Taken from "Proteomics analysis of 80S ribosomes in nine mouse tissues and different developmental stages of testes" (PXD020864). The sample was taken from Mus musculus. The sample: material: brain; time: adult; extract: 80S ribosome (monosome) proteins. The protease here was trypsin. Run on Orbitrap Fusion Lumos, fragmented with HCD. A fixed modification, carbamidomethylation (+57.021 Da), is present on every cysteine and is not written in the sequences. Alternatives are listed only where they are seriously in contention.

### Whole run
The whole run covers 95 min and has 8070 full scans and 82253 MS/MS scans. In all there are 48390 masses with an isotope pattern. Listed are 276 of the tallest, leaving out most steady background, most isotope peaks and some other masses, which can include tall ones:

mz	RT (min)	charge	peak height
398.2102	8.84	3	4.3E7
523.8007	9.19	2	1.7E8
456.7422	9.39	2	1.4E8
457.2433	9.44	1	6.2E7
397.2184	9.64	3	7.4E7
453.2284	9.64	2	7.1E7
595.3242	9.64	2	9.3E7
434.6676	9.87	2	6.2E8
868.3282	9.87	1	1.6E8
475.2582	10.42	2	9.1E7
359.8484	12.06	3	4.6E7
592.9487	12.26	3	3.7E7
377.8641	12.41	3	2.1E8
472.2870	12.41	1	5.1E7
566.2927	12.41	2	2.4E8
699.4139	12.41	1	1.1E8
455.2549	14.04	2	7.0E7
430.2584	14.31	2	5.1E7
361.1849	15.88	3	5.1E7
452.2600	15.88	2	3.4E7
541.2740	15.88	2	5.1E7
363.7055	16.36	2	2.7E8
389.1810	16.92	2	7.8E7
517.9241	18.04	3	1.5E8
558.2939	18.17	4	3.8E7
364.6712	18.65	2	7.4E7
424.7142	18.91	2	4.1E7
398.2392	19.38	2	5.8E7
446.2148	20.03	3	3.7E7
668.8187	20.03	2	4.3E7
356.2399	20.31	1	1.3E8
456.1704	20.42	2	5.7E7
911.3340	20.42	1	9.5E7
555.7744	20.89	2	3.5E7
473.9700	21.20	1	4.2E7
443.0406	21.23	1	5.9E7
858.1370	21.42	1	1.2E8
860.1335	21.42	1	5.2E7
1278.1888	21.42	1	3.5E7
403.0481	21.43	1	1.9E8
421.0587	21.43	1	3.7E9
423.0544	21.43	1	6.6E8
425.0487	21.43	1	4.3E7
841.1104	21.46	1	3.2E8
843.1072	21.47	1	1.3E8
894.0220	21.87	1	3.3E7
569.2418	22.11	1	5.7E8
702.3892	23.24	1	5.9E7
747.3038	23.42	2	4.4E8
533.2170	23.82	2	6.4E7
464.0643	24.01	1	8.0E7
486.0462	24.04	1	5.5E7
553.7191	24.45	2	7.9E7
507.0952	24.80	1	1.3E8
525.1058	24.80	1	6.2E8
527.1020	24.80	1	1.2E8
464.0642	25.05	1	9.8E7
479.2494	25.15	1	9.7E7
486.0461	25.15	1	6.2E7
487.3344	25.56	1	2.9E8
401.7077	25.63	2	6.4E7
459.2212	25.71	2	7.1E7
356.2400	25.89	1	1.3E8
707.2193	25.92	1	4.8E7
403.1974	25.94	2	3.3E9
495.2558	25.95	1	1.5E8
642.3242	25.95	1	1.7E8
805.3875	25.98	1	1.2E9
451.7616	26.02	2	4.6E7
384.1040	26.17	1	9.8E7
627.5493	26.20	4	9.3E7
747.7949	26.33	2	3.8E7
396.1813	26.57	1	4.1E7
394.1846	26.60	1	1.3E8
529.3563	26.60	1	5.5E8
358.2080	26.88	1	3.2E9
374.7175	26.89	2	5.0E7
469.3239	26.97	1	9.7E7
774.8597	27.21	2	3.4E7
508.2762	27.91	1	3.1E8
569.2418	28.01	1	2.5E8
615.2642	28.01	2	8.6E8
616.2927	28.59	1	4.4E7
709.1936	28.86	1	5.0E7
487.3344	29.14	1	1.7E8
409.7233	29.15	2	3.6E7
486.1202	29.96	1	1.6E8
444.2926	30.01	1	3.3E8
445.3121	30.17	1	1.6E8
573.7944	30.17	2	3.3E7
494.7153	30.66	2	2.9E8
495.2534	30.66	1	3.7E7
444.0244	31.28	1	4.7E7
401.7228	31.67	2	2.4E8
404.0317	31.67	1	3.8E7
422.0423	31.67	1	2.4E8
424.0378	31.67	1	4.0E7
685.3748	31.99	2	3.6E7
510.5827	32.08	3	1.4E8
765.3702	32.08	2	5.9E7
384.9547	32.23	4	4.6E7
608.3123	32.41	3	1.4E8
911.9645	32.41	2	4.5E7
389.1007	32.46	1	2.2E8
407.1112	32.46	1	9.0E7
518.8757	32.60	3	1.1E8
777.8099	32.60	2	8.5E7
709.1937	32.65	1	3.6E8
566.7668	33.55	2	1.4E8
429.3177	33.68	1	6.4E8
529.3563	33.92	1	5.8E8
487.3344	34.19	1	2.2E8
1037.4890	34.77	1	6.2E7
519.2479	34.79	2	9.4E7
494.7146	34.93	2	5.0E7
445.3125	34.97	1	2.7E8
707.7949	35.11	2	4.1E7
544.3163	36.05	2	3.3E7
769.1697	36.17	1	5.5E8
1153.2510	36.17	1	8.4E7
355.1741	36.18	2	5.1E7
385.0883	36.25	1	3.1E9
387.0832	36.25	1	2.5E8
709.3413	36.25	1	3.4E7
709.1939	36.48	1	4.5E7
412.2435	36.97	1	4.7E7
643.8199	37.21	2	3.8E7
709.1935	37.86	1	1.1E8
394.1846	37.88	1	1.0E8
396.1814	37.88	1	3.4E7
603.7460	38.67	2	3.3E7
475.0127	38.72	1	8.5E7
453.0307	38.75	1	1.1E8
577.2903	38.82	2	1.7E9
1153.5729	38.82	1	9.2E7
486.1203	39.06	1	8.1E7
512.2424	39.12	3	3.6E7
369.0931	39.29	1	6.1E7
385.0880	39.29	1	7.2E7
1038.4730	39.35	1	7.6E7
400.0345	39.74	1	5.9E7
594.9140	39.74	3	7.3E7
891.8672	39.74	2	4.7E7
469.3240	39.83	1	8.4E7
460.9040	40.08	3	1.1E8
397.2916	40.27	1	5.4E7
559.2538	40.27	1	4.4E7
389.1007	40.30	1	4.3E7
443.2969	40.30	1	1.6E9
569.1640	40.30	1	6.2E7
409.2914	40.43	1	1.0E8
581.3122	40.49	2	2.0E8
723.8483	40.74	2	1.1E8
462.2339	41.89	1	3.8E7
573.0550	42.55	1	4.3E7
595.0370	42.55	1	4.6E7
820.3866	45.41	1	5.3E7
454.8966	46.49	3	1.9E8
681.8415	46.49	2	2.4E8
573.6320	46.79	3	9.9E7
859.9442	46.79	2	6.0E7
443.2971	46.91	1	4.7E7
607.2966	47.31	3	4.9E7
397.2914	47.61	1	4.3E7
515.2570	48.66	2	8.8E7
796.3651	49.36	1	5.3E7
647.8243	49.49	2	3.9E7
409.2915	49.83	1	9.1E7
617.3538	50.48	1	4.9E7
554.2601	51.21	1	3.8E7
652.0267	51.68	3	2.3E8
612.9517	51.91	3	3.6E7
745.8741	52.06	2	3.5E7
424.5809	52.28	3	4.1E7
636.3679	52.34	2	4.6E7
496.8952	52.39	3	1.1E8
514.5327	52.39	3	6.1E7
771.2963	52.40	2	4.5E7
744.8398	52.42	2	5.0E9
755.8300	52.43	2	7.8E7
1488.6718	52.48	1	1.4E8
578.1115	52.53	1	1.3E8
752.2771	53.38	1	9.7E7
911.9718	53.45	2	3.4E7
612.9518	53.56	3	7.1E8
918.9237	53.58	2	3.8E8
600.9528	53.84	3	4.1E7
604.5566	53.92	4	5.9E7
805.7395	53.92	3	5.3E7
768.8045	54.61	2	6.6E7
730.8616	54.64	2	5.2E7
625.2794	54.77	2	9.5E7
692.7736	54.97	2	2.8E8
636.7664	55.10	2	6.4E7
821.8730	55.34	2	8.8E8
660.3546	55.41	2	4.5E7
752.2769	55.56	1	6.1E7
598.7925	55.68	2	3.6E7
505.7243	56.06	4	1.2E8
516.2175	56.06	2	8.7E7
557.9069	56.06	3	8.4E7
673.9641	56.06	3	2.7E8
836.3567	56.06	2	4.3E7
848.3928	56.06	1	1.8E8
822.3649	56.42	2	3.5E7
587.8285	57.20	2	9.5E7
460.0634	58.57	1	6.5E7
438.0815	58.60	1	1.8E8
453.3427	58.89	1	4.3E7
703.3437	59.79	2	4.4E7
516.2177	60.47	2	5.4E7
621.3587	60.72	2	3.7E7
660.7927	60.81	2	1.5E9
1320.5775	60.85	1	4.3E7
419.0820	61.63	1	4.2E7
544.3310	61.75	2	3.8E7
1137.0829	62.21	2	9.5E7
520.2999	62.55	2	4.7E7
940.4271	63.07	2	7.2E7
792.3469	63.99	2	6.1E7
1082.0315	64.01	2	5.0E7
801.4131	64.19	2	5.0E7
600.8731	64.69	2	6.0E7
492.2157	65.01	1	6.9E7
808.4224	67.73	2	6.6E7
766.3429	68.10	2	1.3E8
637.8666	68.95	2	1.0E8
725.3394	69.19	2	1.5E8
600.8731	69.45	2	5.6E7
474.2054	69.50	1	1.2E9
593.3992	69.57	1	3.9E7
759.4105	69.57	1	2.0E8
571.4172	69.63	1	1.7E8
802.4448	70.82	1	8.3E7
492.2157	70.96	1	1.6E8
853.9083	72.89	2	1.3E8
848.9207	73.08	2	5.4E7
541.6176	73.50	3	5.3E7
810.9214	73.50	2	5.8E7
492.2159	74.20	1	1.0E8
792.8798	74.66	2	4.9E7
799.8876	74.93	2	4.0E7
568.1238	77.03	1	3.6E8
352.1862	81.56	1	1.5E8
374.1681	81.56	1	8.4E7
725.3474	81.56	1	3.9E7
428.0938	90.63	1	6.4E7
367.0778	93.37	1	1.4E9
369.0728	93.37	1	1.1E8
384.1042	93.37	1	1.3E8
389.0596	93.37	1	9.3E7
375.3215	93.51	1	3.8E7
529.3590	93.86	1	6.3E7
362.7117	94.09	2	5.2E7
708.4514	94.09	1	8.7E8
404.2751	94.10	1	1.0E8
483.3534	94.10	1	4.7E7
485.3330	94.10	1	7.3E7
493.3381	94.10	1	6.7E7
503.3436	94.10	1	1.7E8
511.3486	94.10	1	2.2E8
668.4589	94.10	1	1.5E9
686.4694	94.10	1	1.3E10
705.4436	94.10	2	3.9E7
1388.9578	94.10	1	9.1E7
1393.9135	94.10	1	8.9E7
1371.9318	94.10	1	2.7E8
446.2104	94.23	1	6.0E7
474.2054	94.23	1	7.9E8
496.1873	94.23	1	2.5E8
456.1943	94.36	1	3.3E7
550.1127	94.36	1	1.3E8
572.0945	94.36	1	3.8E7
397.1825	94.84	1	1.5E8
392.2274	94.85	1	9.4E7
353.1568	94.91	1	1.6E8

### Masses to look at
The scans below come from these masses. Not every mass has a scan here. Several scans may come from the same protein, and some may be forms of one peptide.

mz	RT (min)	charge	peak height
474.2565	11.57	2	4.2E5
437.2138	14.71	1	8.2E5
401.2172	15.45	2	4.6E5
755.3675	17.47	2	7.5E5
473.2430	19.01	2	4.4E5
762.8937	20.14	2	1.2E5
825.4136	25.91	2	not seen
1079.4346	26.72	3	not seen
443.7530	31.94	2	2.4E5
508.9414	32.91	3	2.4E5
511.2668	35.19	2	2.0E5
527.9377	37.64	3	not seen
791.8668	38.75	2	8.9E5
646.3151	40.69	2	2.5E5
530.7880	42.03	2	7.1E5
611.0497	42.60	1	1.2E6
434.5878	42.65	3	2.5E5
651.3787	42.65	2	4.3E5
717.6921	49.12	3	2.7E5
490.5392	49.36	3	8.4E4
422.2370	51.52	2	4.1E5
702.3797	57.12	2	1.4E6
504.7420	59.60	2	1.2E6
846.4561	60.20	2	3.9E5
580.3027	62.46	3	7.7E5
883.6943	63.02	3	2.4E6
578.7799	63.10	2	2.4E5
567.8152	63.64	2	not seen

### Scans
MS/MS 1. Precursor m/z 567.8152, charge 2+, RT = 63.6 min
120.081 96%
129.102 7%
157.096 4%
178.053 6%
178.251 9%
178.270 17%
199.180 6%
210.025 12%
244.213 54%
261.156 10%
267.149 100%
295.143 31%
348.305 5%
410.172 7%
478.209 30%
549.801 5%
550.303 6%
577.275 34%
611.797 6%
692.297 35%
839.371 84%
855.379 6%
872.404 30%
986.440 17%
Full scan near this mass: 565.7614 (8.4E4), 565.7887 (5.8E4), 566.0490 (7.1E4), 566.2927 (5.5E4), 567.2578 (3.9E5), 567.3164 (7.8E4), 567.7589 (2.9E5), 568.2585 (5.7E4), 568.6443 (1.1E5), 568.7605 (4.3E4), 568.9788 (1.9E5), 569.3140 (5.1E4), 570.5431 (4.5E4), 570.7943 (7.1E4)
Peptide call: no reliable match

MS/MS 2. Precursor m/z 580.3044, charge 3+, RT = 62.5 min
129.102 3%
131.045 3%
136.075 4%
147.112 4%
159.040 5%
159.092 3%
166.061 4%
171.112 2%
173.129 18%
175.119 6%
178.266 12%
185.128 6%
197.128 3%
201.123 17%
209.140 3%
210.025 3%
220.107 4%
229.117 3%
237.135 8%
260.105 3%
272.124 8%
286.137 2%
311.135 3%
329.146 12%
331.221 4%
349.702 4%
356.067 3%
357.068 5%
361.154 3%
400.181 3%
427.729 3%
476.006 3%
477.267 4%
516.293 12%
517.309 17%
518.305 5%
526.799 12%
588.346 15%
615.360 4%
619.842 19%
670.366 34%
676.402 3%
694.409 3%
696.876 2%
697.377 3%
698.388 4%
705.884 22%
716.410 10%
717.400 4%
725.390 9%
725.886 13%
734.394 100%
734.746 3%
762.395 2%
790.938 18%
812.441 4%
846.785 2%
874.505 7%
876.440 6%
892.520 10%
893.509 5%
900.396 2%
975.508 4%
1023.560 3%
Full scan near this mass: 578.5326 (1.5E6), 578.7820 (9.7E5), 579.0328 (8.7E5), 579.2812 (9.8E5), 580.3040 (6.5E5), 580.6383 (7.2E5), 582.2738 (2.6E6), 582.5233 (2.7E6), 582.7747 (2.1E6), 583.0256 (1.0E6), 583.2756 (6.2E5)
Peptide call: [+43.0058]-DLGATWVVLGHSERR, fairly high
Annotated peaks: y1 = 175.119, y2 = 331.221, y7²⁺ = 427.729, y8²⁺ = 477.267, y9²⁺ = 526.799, y10²⁺ = 619.842, y11²⁺ = 670.366, y12²⁺ = 705.884, y13²⁺ = 734.394, y14²⁺ = 790.938, b1 = 159.040, b2 = 272.124, b3 = 329.146, b4 = 400.181, y12-H2O²⁺ = 696.876, y12-NH3²⁺ = 697.377, y13-H2O²⁺ = 725.390, y13-NH3²⁺ = 725.886, b3-H2O = 311.135, a1 = 131.045, internal LG = 171.112, imm(W) = 159.092

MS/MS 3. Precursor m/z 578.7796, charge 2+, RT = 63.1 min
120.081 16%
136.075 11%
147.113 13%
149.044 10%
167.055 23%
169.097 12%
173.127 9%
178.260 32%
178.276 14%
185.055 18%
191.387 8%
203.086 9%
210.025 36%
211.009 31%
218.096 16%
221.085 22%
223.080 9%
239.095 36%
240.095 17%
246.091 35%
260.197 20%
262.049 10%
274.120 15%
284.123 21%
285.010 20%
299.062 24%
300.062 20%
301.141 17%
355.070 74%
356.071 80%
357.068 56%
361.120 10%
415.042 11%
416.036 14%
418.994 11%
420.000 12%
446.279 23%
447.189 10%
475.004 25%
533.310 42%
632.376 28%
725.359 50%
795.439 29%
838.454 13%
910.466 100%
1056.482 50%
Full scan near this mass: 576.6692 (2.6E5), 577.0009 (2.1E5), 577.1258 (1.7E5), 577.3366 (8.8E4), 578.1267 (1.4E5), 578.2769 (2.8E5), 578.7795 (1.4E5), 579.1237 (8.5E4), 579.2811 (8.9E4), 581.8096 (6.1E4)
Peptide call: NMDMEKFLK with an M+1 precursor, fairly high
Annotated peaks: y1 = 147.113, y2 = 260.197, y6 = 795.439, y7 = 910.466, b2 = 246.091, b3 = 361.120, a2 = 218.096, imm(F) = 120.081

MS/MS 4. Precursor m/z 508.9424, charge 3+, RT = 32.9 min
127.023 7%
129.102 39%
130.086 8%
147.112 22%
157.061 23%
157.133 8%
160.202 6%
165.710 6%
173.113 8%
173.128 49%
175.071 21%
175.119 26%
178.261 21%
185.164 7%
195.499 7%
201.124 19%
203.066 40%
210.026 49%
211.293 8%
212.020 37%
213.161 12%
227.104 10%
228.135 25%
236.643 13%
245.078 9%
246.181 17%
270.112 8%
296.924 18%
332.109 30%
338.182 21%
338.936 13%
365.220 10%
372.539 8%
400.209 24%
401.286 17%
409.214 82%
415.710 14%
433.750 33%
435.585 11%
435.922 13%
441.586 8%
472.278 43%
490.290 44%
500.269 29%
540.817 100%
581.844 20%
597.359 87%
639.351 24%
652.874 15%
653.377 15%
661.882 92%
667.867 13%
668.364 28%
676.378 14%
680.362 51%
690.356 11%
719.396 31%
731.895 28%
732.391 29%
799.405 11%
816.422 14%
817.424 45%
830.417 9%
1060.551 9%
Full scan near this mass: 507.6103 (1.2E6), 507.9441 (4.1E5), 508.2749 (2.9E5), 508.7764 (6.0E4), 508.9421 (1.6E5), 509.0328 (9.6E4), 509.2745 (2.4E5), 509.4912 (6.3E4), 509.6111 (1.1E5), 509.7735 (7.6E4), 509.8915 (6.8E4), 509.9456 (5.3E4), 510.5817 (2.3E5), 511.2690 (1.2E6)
Peptide call: SDELTIHRGDIIR, high
Annotated peaks: y1 = 175.119, y3 = 401.286, y6²⁺ = 365.220, y7²⁺ = 433.750, y8²⁺ = 490.290, y9²⁺ = 540.817, y10²⁺ = 597.359, y11²⁺ = 661.882, y11³⁺ = 441.586, y12²⁺ = 719.396, b2 = 203.066, b3 = 332.109, y11-H2O²⁺ = 652.874, a2 = 175.071, y11-H2O²⁺ 13C = 653.377

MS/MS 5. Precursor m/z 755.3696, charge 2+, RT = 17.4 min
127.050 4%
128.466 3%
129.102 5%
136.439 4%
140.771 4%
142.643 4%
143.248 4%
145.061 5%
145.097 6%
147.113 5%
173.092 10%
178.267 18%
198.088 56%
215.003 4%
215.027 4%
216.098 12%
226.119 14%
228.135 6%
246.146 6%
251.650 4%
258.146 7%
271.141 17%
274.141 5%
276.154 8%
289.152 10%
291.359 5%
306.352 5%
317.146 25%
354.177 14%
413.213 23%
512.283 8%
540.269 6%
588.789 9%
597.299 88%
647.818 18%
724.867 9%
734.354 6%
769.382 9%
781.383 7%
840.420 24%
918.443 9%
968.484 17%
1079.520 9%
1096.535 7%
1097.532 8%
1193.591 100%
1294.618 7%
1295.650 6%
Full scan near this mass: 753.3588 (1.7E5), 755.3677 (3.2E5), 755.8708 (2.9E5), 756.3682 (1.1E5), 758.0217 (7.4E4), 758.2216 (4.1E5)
Peptide call: [+43.0058]-TATPQQAQEVHEK, fairly high
Annotated peaks: y1 = 147.113, y2 = 276.154, y3 = 413.213, y4 = 512.283, y6 = 769.382, y7 = 840.420, y8 = 968.484, y9 = 1096.535, y10 = 1193.591, y10²⁺ = 597.299, y11²⁺ = 647.818, b1 = 145.061, b2 = 216.098, b3 = 317.146, b10 = 1097.532, y1-H2O = 129.102, y2-H2O = 258.146, y10-NH3²⁺ = 588.789, b2-H2O = 198.088, b10-H2O = 1079.520, a3 = 289.152, internal AT-CO = 145.097, internal AT = 173.092, internal PQ = 226.119, internal PQQ = 354.177

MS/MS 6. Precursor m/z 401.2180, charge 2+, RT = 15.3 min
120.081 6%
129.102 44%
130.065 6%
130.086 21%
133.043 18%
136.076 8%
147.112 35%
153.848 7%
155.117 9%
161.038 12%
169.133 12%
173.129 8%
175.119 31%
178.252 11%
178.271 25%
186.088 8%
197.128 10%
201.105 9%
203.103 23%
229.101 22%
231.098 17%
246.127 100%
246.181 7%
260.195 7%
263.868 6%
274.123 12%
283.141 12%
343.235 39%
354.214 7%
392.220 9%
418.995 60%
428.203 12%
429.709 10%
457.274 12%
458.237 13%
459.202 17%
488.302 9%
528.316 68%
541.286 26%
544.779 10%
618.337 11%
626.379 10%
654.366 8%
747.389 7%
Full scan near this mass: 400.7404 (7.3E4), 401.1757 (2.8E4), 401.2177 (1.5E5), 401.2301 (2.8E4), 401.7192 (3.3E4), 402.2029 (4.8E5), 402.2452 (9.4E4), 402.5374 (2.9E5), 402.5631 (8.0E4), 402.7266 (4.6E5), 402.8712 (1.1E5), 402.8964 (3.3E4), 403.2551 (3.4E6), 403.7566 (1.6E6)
Peptide call: CIANPVK, high
Annotated peaks: y1 = 147.112, y2 = 246.181, y3 = 343.235, y4 = 457.274, y5 = 528.316, b2 = 274.123, b4 = 459.202, y1-H2O = 129.102, y1-NH3 = 130.086, a1 = 133.043, a2 = 246.127, prec-H2O²⁺ = 392.220, internal PV-CO = 169.133, internal AN = 186.088, internal PV = 197.128, internal ANP = 283.141

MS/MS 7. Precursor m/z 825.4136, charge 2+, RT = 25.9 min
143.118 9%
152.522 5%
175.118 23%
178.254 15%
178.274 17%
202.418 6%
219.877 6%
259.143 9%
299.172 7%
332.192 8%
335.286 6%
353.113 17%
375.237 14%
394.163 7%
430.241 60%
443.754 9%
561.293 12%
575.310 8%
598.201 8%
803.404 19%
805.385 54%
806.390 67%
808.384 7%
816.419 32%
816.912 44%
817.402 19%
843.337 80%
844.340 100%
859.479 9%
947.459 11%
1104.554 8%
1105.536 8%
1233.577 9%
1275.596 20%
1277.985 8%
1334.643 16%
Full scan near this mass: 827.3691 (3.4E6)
Peptide call: VAQTEFDRQAEVTR, high
Annotated peaks: y1 = 175.118, y3 = 375.237, y5 = 575.310, y7 = 859.479, y7²⁺ = 430.241, y9²⁺ = 561.293, b3 = 299.172, b8 = 947.459, b11 = 1275.596, y2-NH3 = 259.143, y9-NH3 = 1104.554, y10-NH3 = 1233.577, y11-NH3 = 1334.643, a2 = 143.118, prec-H2O²⁺ = 816.419, prec-NH3²⁺ = 816.912

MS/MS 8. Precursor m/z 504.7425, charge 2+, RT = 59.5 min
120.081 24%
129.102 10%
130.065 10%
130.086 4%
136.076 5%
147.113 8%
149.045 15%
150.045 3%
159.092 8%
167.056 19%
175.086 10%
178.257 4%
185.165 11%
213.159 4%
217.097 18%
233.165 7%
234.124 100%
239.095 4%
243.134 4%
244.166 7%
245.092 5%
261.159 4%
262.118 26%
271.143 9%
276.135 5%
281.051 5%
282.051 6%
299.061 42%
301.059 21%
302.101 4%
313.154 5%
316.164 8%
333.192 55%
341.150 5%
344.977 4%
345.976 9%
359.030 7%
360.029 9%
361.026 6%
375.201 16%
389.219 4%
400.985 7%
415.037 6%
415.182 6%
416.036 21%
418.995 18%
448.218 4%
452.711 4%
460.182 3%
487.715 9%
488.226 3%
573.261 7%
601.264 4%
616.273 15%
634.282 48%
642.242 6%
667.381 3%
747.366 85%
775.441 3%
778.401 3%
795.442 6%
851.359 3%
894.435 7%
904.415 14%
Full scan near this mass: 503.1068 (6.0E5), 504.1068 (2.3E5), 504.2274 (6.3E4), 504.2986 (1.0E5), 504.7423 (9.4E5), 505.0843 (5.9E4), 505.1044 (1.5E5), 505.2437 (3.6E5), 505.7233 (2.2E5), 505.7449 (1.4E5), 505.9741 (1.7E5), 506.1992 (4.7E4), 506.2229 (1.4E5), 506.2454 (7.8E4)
Peptide call: NFLEGDWK, high
Annotated peaks: y1 = 147.113, y2 = 333.192, y3 = 448.218, y5 = 634.282, y6 = 747.366, y7 = 894.435, b2 = 262.118, b3 = 375.201, y1-H2O = 129.102, y1-NH3 = 130.086, y2-NH3 = 316.164, y5-H2O = 616.273, b2-NH3 = 245.092, a2 = 234.124, internal FL-CO = 233.165, internal LE = 243.134, internal FL = 261.159, internal EGD = 302.101, internal LEGD = 415.182, imm(F) = 120.081, imm(W) = 159.092

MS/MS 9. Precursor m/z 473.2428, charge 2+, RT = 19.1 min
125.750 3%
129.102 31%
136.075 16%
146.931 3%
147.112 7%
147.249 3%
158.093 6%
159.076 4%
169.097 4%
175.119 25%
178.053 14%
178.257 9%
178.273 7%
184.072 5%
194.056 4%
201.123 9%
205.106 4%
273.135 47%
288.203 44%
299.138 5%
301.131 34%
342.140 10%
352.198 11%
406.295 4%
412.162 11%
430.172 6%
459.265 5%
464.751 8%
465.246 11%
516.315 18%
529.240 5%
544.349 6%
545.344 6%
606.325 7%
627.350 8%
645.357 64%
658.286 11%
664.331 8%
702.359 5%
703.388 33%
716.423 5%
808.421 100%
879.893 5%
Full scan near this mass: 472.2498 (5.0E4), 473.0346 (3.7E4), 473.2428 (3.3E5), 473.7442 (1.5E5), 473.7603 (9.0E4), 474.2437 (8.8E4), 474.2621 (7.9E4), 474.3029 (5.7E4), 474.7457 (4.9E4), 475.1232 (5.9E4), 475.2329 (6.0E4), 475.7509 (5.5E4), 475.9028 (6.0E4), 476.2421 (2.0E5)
Peptide call: HYEVEIR, high
Annotated peaks: y1 = 175.119, y2 = 288.203, y4 = 516.315, y5 = 645.357, y6 = 808.421, b2 = 301.131, b3 = 430.172, b4 = 529.240, b5 = 658.286, y1-NH3 = 158.093, y5-H2O = 627.350, b3-H2O = 412.162, a2 = 273.135, imm(Y) = 136.075

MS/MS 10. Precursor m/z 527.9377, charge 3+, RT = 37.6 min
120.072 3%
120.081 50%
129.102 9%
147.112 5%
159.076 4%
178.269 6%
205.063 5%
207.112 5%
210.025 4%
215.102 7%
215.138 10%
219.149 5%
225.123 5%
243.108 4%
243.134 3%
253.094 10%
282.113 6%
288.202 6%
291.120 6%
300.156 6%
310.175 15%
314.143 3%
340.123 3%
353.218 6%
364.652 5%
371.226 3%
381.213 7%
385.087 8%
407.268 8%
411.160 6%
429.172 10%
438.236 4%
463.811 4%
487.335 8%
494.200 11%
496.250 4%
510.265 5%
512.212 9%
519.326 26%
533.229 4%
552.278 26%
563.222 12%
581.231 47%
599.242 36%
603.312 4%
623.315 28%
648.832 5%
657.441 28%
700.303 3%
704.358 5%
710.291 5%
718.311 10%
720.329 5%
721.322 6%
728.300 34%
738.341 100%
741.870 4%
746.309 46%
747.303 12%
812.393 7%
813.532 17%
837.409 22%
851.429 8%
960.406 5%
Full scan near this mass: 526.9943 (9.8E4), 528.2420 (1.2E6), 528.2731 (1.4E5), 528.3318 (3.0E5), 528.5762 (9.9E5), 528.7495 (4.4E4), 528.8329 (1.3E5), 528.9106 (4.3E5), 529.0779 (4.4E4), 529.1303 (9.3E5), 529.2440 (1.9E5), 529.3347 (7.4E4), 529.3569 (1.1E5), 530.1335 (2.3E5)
Peptide call: VWKNEINSTSTFR, fairly high
Annotated peaks: y4 = 510.265, y7 = 812.393, y11²⁺ = 648.832, y12²⁺ = 741.870, b12²⁺ = 704.358, imm(F) = 120.081
Likely also present: ELGVGLALRK, 2+, precursor 528.33. Ions: y1 = 147.112, b2 = 243.134, b3 = 300.156, y4 = 487.335, y6 = 657.441, y8 = 813.532

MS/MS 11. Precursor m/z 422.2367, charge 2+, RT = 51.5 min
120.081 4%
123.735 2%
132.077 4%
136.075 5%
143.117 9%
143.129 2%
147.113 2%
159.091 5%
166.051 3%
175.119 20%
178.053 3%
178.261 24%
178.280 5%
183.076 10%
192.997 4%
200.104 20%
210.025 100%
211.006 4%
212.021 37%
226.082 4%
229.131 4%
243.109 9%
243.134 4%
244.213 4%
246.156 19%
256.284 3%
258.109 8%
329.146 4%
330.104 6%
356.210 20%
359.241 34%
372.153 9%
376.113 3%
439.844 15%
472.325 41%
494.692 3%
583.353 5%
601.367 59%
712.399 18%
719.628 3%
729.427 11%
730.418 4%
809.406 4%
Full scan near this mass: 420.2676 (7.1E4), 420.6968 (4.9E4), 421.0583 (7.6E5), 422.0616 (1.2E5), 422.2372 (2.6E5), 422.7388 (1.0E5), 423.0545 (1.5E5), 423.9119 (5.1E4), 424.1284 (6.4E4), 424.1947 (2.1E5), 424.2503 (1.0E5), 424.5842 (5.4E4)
Peptide call: NQELLAR, high
Annotated peaks: y1 = 175.119, y2 = 246.156, y3 = 359.241, y4 = 472.325, y5 = 601.367, y6 = 729.427, b2 = 243.109, b3 = 372.153, y2-NH3 = 229.131, y5-H2O = 583.353, y6-NH3 = 712.399, y6-H2O²⁺ = 356.210, b2-NH3 = 226.082, internal EL = 243.134, internal QE = 258.109

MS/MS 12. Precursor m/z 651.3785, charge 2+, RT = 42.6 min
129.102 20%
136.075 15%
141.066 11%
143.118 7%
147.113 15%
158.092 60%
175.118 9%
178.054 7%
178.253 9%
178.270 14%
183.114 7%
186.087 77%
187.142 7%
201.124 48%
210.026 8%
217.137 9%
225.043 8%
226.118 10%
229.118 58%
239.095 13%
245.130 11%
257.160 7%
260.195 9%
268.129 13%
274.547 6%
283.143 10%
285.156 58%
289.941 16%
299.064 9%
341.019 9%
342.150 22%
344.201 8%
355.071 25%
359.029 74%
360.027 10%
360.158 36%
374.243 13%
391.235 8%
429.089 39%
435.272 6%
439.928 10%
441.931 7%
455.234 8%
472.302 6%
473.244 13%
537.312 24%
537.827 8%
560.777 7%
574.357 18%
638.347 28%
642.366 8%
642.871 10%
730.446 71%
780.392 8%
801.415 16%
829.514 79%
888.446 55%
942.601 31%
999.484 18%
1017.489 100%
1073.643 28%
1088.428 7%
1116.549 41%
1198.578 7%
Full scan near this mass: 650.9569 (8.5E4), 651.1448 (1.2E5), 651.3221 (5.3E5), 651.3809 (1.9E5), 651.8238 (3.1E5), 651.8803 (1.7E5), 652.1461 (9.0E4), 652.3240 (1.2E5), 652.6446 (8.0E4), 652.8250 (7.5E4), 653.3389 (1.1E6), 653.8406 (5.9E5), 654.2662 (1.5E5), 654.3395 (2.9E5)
Peptide call: EVMIVGVGEKIK, high
Annotated peaks: y1 = 147.113, y2 = 260.195, y5 = 574.357, y7 = 730.446, y8 = 829.514, y9 = 942.601, y10 = 1073.643, b2 = 229.118, b3 = 360.158, b4 = 473.244, y1-H2O = 129.102, b3-H2O = 342.150, b4-H2O = 455.234, a2 = 201.124, prec-H2O²⁺ = 642.366, prec-NH3²⁺ = 642.871, internal VMI = 344.201
Likely also present: NAVESYTYNIK, 2+, precursor 651.32. Ions: b2 = 186.087, b3 = 285.156, y3 = 374.243, y5 = 638.347, y6 = 801.415, y7 = 888.446, y8 = 1017.489

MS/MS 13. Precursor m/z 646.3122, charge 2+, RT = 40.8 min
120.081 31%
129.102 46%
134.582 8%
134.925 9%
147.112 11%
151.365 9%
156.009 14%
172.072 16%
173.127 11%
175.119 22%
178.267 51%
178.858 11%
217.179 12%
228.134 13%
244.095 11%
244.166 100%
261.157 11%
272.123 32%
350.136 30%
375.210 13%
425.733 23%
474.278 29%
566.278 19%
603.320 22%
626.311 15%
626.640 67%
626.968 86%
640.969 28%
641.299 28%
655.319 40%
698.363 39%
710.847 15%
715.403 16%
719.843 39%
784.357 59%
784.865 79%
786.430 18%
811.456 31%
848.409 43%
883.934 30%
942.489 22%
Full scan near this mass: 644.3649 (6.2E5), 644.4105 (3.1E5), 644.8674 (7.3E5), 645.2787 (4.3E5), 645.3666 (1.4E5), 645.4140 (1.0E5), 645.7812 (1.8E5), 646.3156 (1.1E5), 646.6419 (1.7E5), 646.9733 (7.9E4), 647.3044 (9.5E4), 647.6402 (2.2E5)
Peptide call: SDFMISHPMVK, high
Annotated peaks: y1 = 147.112, y4 = 474.278, y6 = 698.363, y7 = 811.456, y8 = 942.489, b3 = 350.136, y1-H2O = 129.102, imm(F) = 120.081

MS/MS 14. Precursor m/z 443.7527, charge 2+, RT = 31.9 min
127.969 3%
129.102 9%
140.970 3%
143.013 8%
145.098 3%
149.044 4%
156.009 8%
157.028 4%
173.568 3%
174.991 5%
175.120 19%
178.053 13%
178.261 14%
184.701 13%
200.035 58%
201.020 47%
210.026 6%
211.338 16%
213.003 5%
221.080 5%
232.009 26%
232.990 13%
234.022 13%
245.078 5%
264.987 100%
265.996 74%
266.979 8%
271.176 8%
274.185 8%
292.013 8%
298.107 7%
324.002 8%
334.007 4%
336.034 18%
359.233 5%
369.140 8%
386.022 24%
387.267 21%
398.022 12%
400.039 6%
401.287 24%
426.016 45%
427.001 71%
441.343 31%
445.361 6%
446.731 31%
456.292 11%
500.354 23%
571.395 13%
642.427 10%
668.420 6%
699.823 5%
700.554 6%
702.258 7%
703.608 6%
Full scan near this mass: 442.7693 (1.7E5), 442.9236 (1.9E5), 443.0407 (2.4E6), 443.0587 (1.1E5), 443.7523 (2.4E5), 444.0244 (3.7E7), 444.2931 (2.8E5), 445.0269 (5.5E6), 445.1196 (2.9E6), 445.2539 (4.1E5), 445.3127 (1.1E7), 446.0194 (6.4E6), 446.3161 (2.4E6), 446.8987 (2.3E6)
Peptide call: EDAAILVR, fairly high
Annotated peaks: y1 = 175.120, y2 = 274.185, y3 = 387.267, y4 = 500.354, y5 = 571.395, y6 = 642.427, b2 = 245.078, b3-H2O = 298.107, b4-H2O = 369.140

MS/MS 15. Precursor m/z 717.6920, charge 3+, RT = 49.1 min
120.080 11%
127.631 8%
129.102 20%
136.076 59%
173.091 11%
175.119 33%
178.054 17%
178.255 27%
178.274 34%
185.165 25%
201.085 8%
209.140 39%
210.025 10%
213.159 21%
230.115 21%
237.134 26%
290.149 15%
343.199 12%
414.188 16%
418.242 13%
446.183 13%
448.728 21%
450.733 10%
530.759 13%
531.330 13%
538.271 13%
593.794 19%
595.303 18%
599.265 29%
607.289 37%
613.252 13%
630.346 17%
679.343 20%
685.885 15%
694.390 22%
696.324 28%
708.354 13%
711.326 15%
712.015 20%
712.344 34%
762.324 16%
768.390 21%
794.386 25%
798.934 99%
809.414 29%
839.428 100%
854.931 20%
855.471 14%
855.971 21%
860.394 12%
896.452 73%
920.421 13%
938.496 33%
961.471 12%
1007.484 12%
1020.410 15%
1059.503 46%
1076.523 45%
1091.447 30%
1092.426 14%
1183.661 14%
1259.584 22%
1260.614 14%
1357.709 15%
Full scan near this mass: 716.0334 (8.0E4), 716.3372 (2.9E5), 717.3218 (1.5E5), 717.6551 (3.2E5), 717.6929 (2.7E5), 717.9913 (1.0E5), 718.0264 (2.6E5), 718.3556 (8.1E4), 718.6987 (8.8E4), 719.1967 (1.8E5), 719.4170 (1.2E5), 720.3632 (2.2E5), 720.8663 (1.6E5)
Peptide call: KGQEGFFPANHVASETLYR, high
Annotated peaks: y1 = 175.119, y6 = 768.390, y7 = 839.428, y8 = 938.496, y9²⁺ = 538.271, y10²⁺ = 595.303, y11 = 1260.614, y12 = 1357.709, y12²⁺ = 679.343, y15²⁺ = 854.931, b7 = 794.386, b10 = 1076.523, b11²⁺ = 607.289, b10-NH3 = 1059.503, prec-NH3³⁺ = 712.015, imm(F) = 120.080, imm(Y) = 136.076, prec-NH3³⁺ 13C = 712.344
Likely also present: HVQSM[+15.9949]YEEAYSDYLKDR, 3+, precursor 717.32. Ions: b2 = 237.134, y2 = 290.149, y3 = 418.242, b5 = 599.265, y5 = 694.390, b6 = 762.324, y6 = 809.414, y7 = 896.452, b8 = 1020.410, b9 = 1091.447

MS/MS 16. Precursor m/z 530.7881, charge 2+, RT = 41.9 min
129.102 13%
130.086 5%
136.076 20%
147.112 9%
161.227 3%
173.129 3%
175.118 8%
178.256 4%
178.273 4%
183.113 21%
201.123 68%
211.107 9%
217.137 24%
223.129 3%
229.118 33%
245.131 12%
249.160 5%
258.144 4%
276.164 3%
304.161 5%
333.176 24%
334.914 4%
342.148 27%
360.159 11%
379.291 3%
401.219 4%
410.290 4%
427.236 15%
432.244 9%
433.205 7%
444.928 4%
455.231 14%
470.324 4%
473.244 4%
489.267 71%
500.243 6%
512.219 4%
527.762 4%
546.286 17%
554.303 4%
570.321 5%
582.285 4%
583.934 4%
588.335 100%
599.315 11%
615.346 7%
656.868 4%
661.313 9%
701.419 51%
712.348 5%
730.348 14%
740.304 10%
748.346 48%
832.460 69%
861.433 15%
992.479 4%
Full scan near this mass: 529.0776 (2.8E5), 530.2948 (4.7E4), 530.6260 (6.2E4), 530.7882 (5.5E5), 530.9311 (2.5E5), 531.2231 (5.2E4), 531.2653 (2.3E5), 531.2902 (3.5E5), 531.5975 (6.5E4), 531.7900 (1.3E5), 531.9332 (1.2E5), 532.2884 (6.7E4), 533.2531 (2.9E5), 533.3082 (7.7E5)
Against scan 12, this peptide measures about 241.18 Da lighter. Shared peaks include scan 12's b2, b3, b4 and y1. Shifted by that mass: that scan's y5 to 333.176 (y3 here), y7 to 489.267 (y5 here), y8 to 588.335 (y6 here), y9 to 701.419 (y7 here), y10 to 832.460 (y8 here).
Peptide call: EVMIVGVGEK, high
Annotated peaks: y1 = 147.112, y3 = 333.176, y4 = 432.244, y5 = 489.267, y6 = 588.335, y7 = 701.419, y8 = 832.460, b2 = 229.118, b3 = 360.159, b4 = 473.244, y1-H2O = 129.102, y1-NH3 = 130.086, y2-H2O = 258.144, y6-H2O = 570.321, b2-H2O = 211.107, b3-H2O = 342.148, b4-H2O = 455.231, b5-H2O = 554.303, a2 = 201.123, internal MI-CO = 217.137, internal MI = 245.131, internal MIVG = 401.219

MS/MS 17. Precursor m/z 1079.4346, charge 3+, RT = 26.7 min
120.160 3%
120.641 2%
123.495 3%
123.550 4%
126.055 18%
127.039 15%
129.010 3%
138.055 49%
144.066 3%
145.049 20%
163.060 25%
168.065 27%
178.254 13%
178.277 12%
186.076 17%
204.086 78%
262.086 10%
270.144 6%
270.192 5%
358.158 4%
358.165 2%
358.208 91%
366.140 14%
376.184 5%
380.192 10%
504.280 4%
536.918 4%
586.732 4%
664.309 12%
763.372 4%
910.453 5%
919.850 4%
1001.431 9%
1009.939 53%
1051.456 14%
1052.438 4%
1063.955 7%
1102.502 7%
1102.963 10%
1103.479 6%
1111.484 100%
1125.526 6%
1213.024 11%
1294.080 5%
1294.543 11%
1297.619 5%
Peptide call: TCVSN[+1216.4229]CTASQFVCKNDK with an M+1 precursor, fairly high
Annotated peaks: y3 = 376.184, y4 = 504.280, y5 = 664.309, y6 = 763.372, y7 = 910.453, y9 = 1125.526, y11 = 1297.619, b2 = 262.086, y3-H2O = 358.165, oxonium HexNAc fragment = 138.055, oxonium HexNAc fragment = 144.066, oxonium HexNAc-2H2O = 168.065, oxonium HexNAc-H2O = 186.076, oxonium HexNAc = 204.086, oxonium HexHexNAc = 366.140, Y0²⁺ = 1009.939, Y1²⁺ = 1111.484, Y2²⁺ = 1213.024

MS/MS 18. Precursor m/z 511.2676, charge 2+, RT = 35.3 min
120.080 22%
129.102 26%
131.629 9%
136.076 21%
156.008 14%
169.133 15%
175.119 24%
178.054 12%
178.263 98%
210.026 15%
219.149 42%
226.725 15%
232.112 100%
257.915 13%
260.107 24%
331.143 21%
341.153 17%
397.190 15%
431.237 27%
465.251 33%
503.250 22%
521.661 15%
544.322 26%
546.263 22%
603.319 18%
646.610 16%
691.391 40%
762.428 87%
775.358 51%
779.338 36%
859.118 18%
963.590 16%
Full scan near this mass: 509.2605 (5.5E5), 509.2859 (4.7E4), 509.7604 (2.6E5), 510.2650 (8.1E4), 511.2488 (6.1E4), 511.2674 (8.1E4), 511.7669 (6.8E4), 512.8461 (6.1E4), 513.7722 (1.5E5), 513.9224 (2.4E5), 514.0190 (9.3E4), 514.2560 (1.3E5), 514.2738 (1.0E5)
Peptide call: CVAFIGQAR, high
Annotated peaks: y1 = 175.119, y4 = 431.237, y5 = 544.322, y6 = 691.391, y7 = 762.428, b2 = 260.107, b3 = 331.143, a2 = 232.112, imm(F) = 120.080

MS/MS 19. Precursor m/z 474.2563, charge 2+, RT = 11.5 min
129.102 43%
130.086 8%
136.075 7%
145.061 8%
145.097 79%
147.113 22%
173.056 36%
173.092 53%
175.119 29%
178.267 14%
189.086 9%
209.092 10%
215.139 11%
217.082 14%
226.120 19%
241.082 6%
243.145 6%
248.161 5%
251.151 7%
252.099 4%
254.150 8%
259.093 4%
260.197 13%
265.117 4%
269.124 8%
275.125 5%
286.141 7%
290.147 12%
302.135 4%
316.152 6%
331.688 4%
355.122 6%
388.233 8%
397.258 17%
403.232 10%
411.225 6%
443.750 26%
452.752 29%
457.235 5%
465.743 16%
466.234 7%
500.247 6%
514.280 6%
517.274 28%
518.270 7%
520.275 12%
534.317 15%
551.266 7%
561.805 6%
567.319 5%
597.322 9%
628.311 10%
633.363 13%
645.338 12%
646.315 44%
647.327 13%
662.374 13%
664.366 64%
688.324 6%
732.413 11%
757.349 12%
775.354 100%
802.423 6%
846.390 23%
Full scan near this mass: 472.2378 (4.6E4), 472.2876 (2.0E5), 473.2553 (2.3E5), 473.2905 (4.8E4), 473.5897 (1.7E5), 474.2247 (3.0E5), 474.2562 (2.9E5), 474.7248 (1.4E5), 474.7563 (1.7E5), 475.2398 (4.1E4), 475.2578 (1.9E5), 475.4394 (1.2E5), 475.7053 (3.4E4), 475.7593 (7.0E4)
Peptide call: [+43.0058]-EIQHHLK, fairly high
Annotated peaks: y1 = 147.113, y2 = 260.197, y3 = 397.258, y4 = 534.317, y5 = 662.374, y5²⁺ = 331.688, y6²⁺ = 388.233, b1 = 173.056, b2 = 286.141, b4 = 551.266, b5 = 688.324, y1-H2O = 129.102, y1-NH3 = 130.086, y5-NH3 = 645.338, a1 = 145.061, prec-NH3²⁺ = 465.743

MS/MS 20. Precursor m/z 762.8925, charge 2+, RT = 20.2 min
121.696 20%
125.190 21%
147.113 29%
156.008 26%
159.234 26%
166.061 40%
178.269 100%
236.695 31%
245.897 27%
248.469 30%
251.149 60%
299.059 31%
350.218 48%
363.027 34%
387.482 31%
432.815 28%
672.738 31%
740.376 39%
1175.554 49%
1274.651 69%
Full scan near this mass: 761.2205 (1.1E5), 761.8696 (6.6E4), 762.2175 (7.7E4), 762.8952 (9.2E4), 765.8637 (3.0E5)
Peptide call: IHVVDEHTGQYVK, fairly high
Annotated peaks: y1 = 147.113, y10 = 1175.554, y11 = 1274.651, b2 = 251.149, b3 = 350.218

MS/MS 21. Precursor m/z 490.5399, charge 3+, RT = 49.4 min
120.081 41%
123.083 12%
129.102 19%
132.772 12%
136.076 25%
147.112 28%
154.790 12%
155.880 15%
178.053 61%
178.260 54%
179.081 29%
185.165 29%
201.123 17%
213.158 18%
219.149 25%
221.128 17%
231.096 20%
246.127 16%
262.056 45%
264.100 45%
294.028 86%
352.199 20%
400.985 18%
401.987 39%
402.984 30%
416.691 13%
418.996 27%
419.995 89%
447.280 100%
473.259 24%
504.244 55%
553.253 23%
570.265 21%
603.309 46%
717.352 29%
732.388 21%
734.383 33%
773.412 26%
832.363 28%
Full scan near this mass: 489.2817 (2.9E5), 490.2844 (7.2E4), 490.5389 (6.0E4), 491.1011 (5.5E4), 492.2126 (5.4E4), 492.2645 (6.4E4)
Peptide call: GCFCLDFSHNGR, fairly high
Annotated peaks: y5 = 570.265, y6 = 717.352, y7 = 832.363, y7²⁺ = 416.691, y9²⁺ = 553.253, imm(F) = 120.081

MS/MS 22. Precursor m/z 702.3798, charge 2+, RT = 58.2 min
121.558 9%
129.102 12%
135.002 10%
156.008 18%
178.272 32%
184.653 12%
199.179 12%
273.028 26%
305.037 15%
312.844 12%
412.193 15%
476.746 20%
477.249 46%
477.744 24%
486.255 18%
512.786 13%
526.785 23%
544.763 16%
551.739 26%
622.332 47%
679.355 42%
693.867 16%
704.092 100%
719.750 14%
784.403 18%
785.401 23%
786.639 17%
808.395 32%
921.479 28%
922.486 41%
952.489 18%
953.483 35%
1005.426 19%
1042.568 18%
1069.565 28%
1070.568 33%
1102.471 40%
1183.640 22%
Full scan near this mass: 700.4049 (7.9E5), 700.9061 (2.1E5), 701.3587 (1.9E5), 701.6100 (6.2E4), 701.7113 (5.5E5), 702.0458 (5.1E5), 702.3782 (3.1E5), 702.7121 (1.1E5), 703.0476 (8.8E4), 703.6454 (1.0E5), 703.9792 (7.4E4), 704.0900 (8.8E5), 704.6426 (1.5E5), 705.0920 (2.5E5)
Peptide call: KKEPLIFDEER, low
Annotated peaks: y6 = 808.395, y7 = 921.479, prec-NH3²⁺ = 693.867

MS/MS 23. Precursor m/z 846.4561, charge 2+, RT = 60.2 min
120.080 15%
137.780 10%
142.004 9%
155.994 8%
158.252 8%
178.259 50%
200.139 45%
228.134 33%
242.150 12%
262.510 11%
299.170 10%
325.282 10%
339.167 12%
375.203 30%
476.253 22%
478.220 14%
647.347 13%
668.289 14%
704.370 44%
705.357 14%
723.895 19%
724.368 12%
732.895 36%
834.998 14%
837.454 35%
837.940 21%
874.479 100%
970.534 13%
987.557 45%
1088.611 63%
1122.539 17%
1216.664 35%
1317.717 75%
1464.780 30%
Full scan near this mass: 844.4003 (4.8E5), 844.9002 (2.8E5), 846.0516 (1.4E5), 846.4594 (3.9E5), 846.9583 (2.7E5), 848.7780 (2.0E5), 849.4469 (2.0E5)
Peptide call: NLFTQTLGLGSQKER, high
Annotated peaks: y5 = 647.347, y6 = 704.370, y8 = 874.479, y9 = 987.557, y10 = 1088.611, y11 = 1216.664, y12 = 1317.717, y13 = 1464.780, y13²⁺ = 732.895, b2 = 228.134, b3 = 375.203, b4 = 476.253, b6 = 705.357, y13-H2O²⁺ = 723.895, b9-H2O = 970.534, a2 = 200.139, prec-H2O²⁺ = 837.454, prec-NH3²⁺ = 837.940, imm(F) = 120.080

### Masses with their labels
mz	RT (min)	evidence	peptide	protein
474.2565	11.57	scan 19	[+43.0058]-EIQHHLK	Sh3gl2 (or a close relative)
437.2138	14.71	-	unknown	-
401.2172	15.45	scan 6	CIANPVK	Asrgl1
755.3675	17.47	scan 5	[+43.0058]-TATPQQAQEVHEK	Tpi1
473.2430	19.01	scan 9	HYEVEIR	Tecr
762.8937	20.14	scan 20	IHVVDEHTGQYVK	Ahi1
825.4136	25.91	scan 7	VAQTEFDRQAEVTR	Sh3glb2
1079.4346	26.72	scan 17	TCVSN[+1216.4229]CTASQFVCKNDK with an M+1 precursor	Lrp1
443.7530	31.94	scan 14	EDAAILVR	Ahi1
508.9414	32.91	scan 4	SDELTIHRGDIIR	Ahi1
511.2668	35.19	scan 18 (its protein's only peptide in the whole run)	CVAFIGQAR	Dusp12 (rests on one peptide)
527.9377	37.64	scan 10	VWKNEINSTSTFR	Ahi1
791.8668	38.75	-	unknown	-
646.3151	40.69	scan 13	SDFMISHPMVK	Ahi1
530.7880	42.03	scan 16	EVMIVGVGEK	Atp5f1c
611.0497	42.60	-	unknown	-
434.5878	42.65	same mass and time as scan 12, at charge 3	EVMIVGVGEKIK	Atp5f1c
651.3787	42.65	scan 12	EVMIVGVGEKIK	Atp5f1c
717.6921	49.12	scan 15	KGQEGFFPANHVASETLYR	Ahi1
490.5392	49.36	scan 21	GCFCLDFSHNGR	Ahi1
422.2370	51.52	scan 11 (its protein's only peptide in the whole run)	NQELLAR	Mad1l1 (rests on one peptide)
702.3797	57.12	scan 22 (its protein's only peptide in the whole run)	KKEPLIFDEER (uncertain)	Cdh7, if the peptide is right (rests on one peptide)
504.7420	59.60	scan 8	NFLEGDWK	Sh3glb2
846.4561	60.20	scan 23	NLFTQTLGLGSQKER	Sirt2
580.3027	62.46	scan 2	[+43.0058]-DLGATWVVLGHSERR	Tpi1
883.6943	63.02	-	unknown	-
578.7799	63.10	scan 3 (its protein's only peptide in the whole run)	NMDMEKFLK with an M+1 precursor	Corin (rests on one peptide)
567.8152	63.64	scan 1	unknown	-

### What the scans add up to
- Scans 2 and 5: 2 peptides of Triosephosphate isomerase (Tpi1, P17751). These scans cover residues 86-100 and 176-188 of its 249 residues.
- Scans 4, 10, 13, 14, 15, 20 and 21: 7 peptides of Jouberin (Ahi1, Q8K3E5). These scans cover residues 207-230, 461-472, 530-542, 581-588, 918-930 and 946-964 of its 1047 residues.
- Scans 7 and 8: 2 peptides of Endophilin-B2 (Sh3glb2, Q8R3V5). These scans cover residues 146-153 and 223-236 of its 400 residues.
- Scans 12 and 16: 2 peptides of ATP synthase F(1) complex subunit gamma, mitochondrial (Atp5f1c, Q91VR2). These scans cover residues 127-138 of its 298 residues.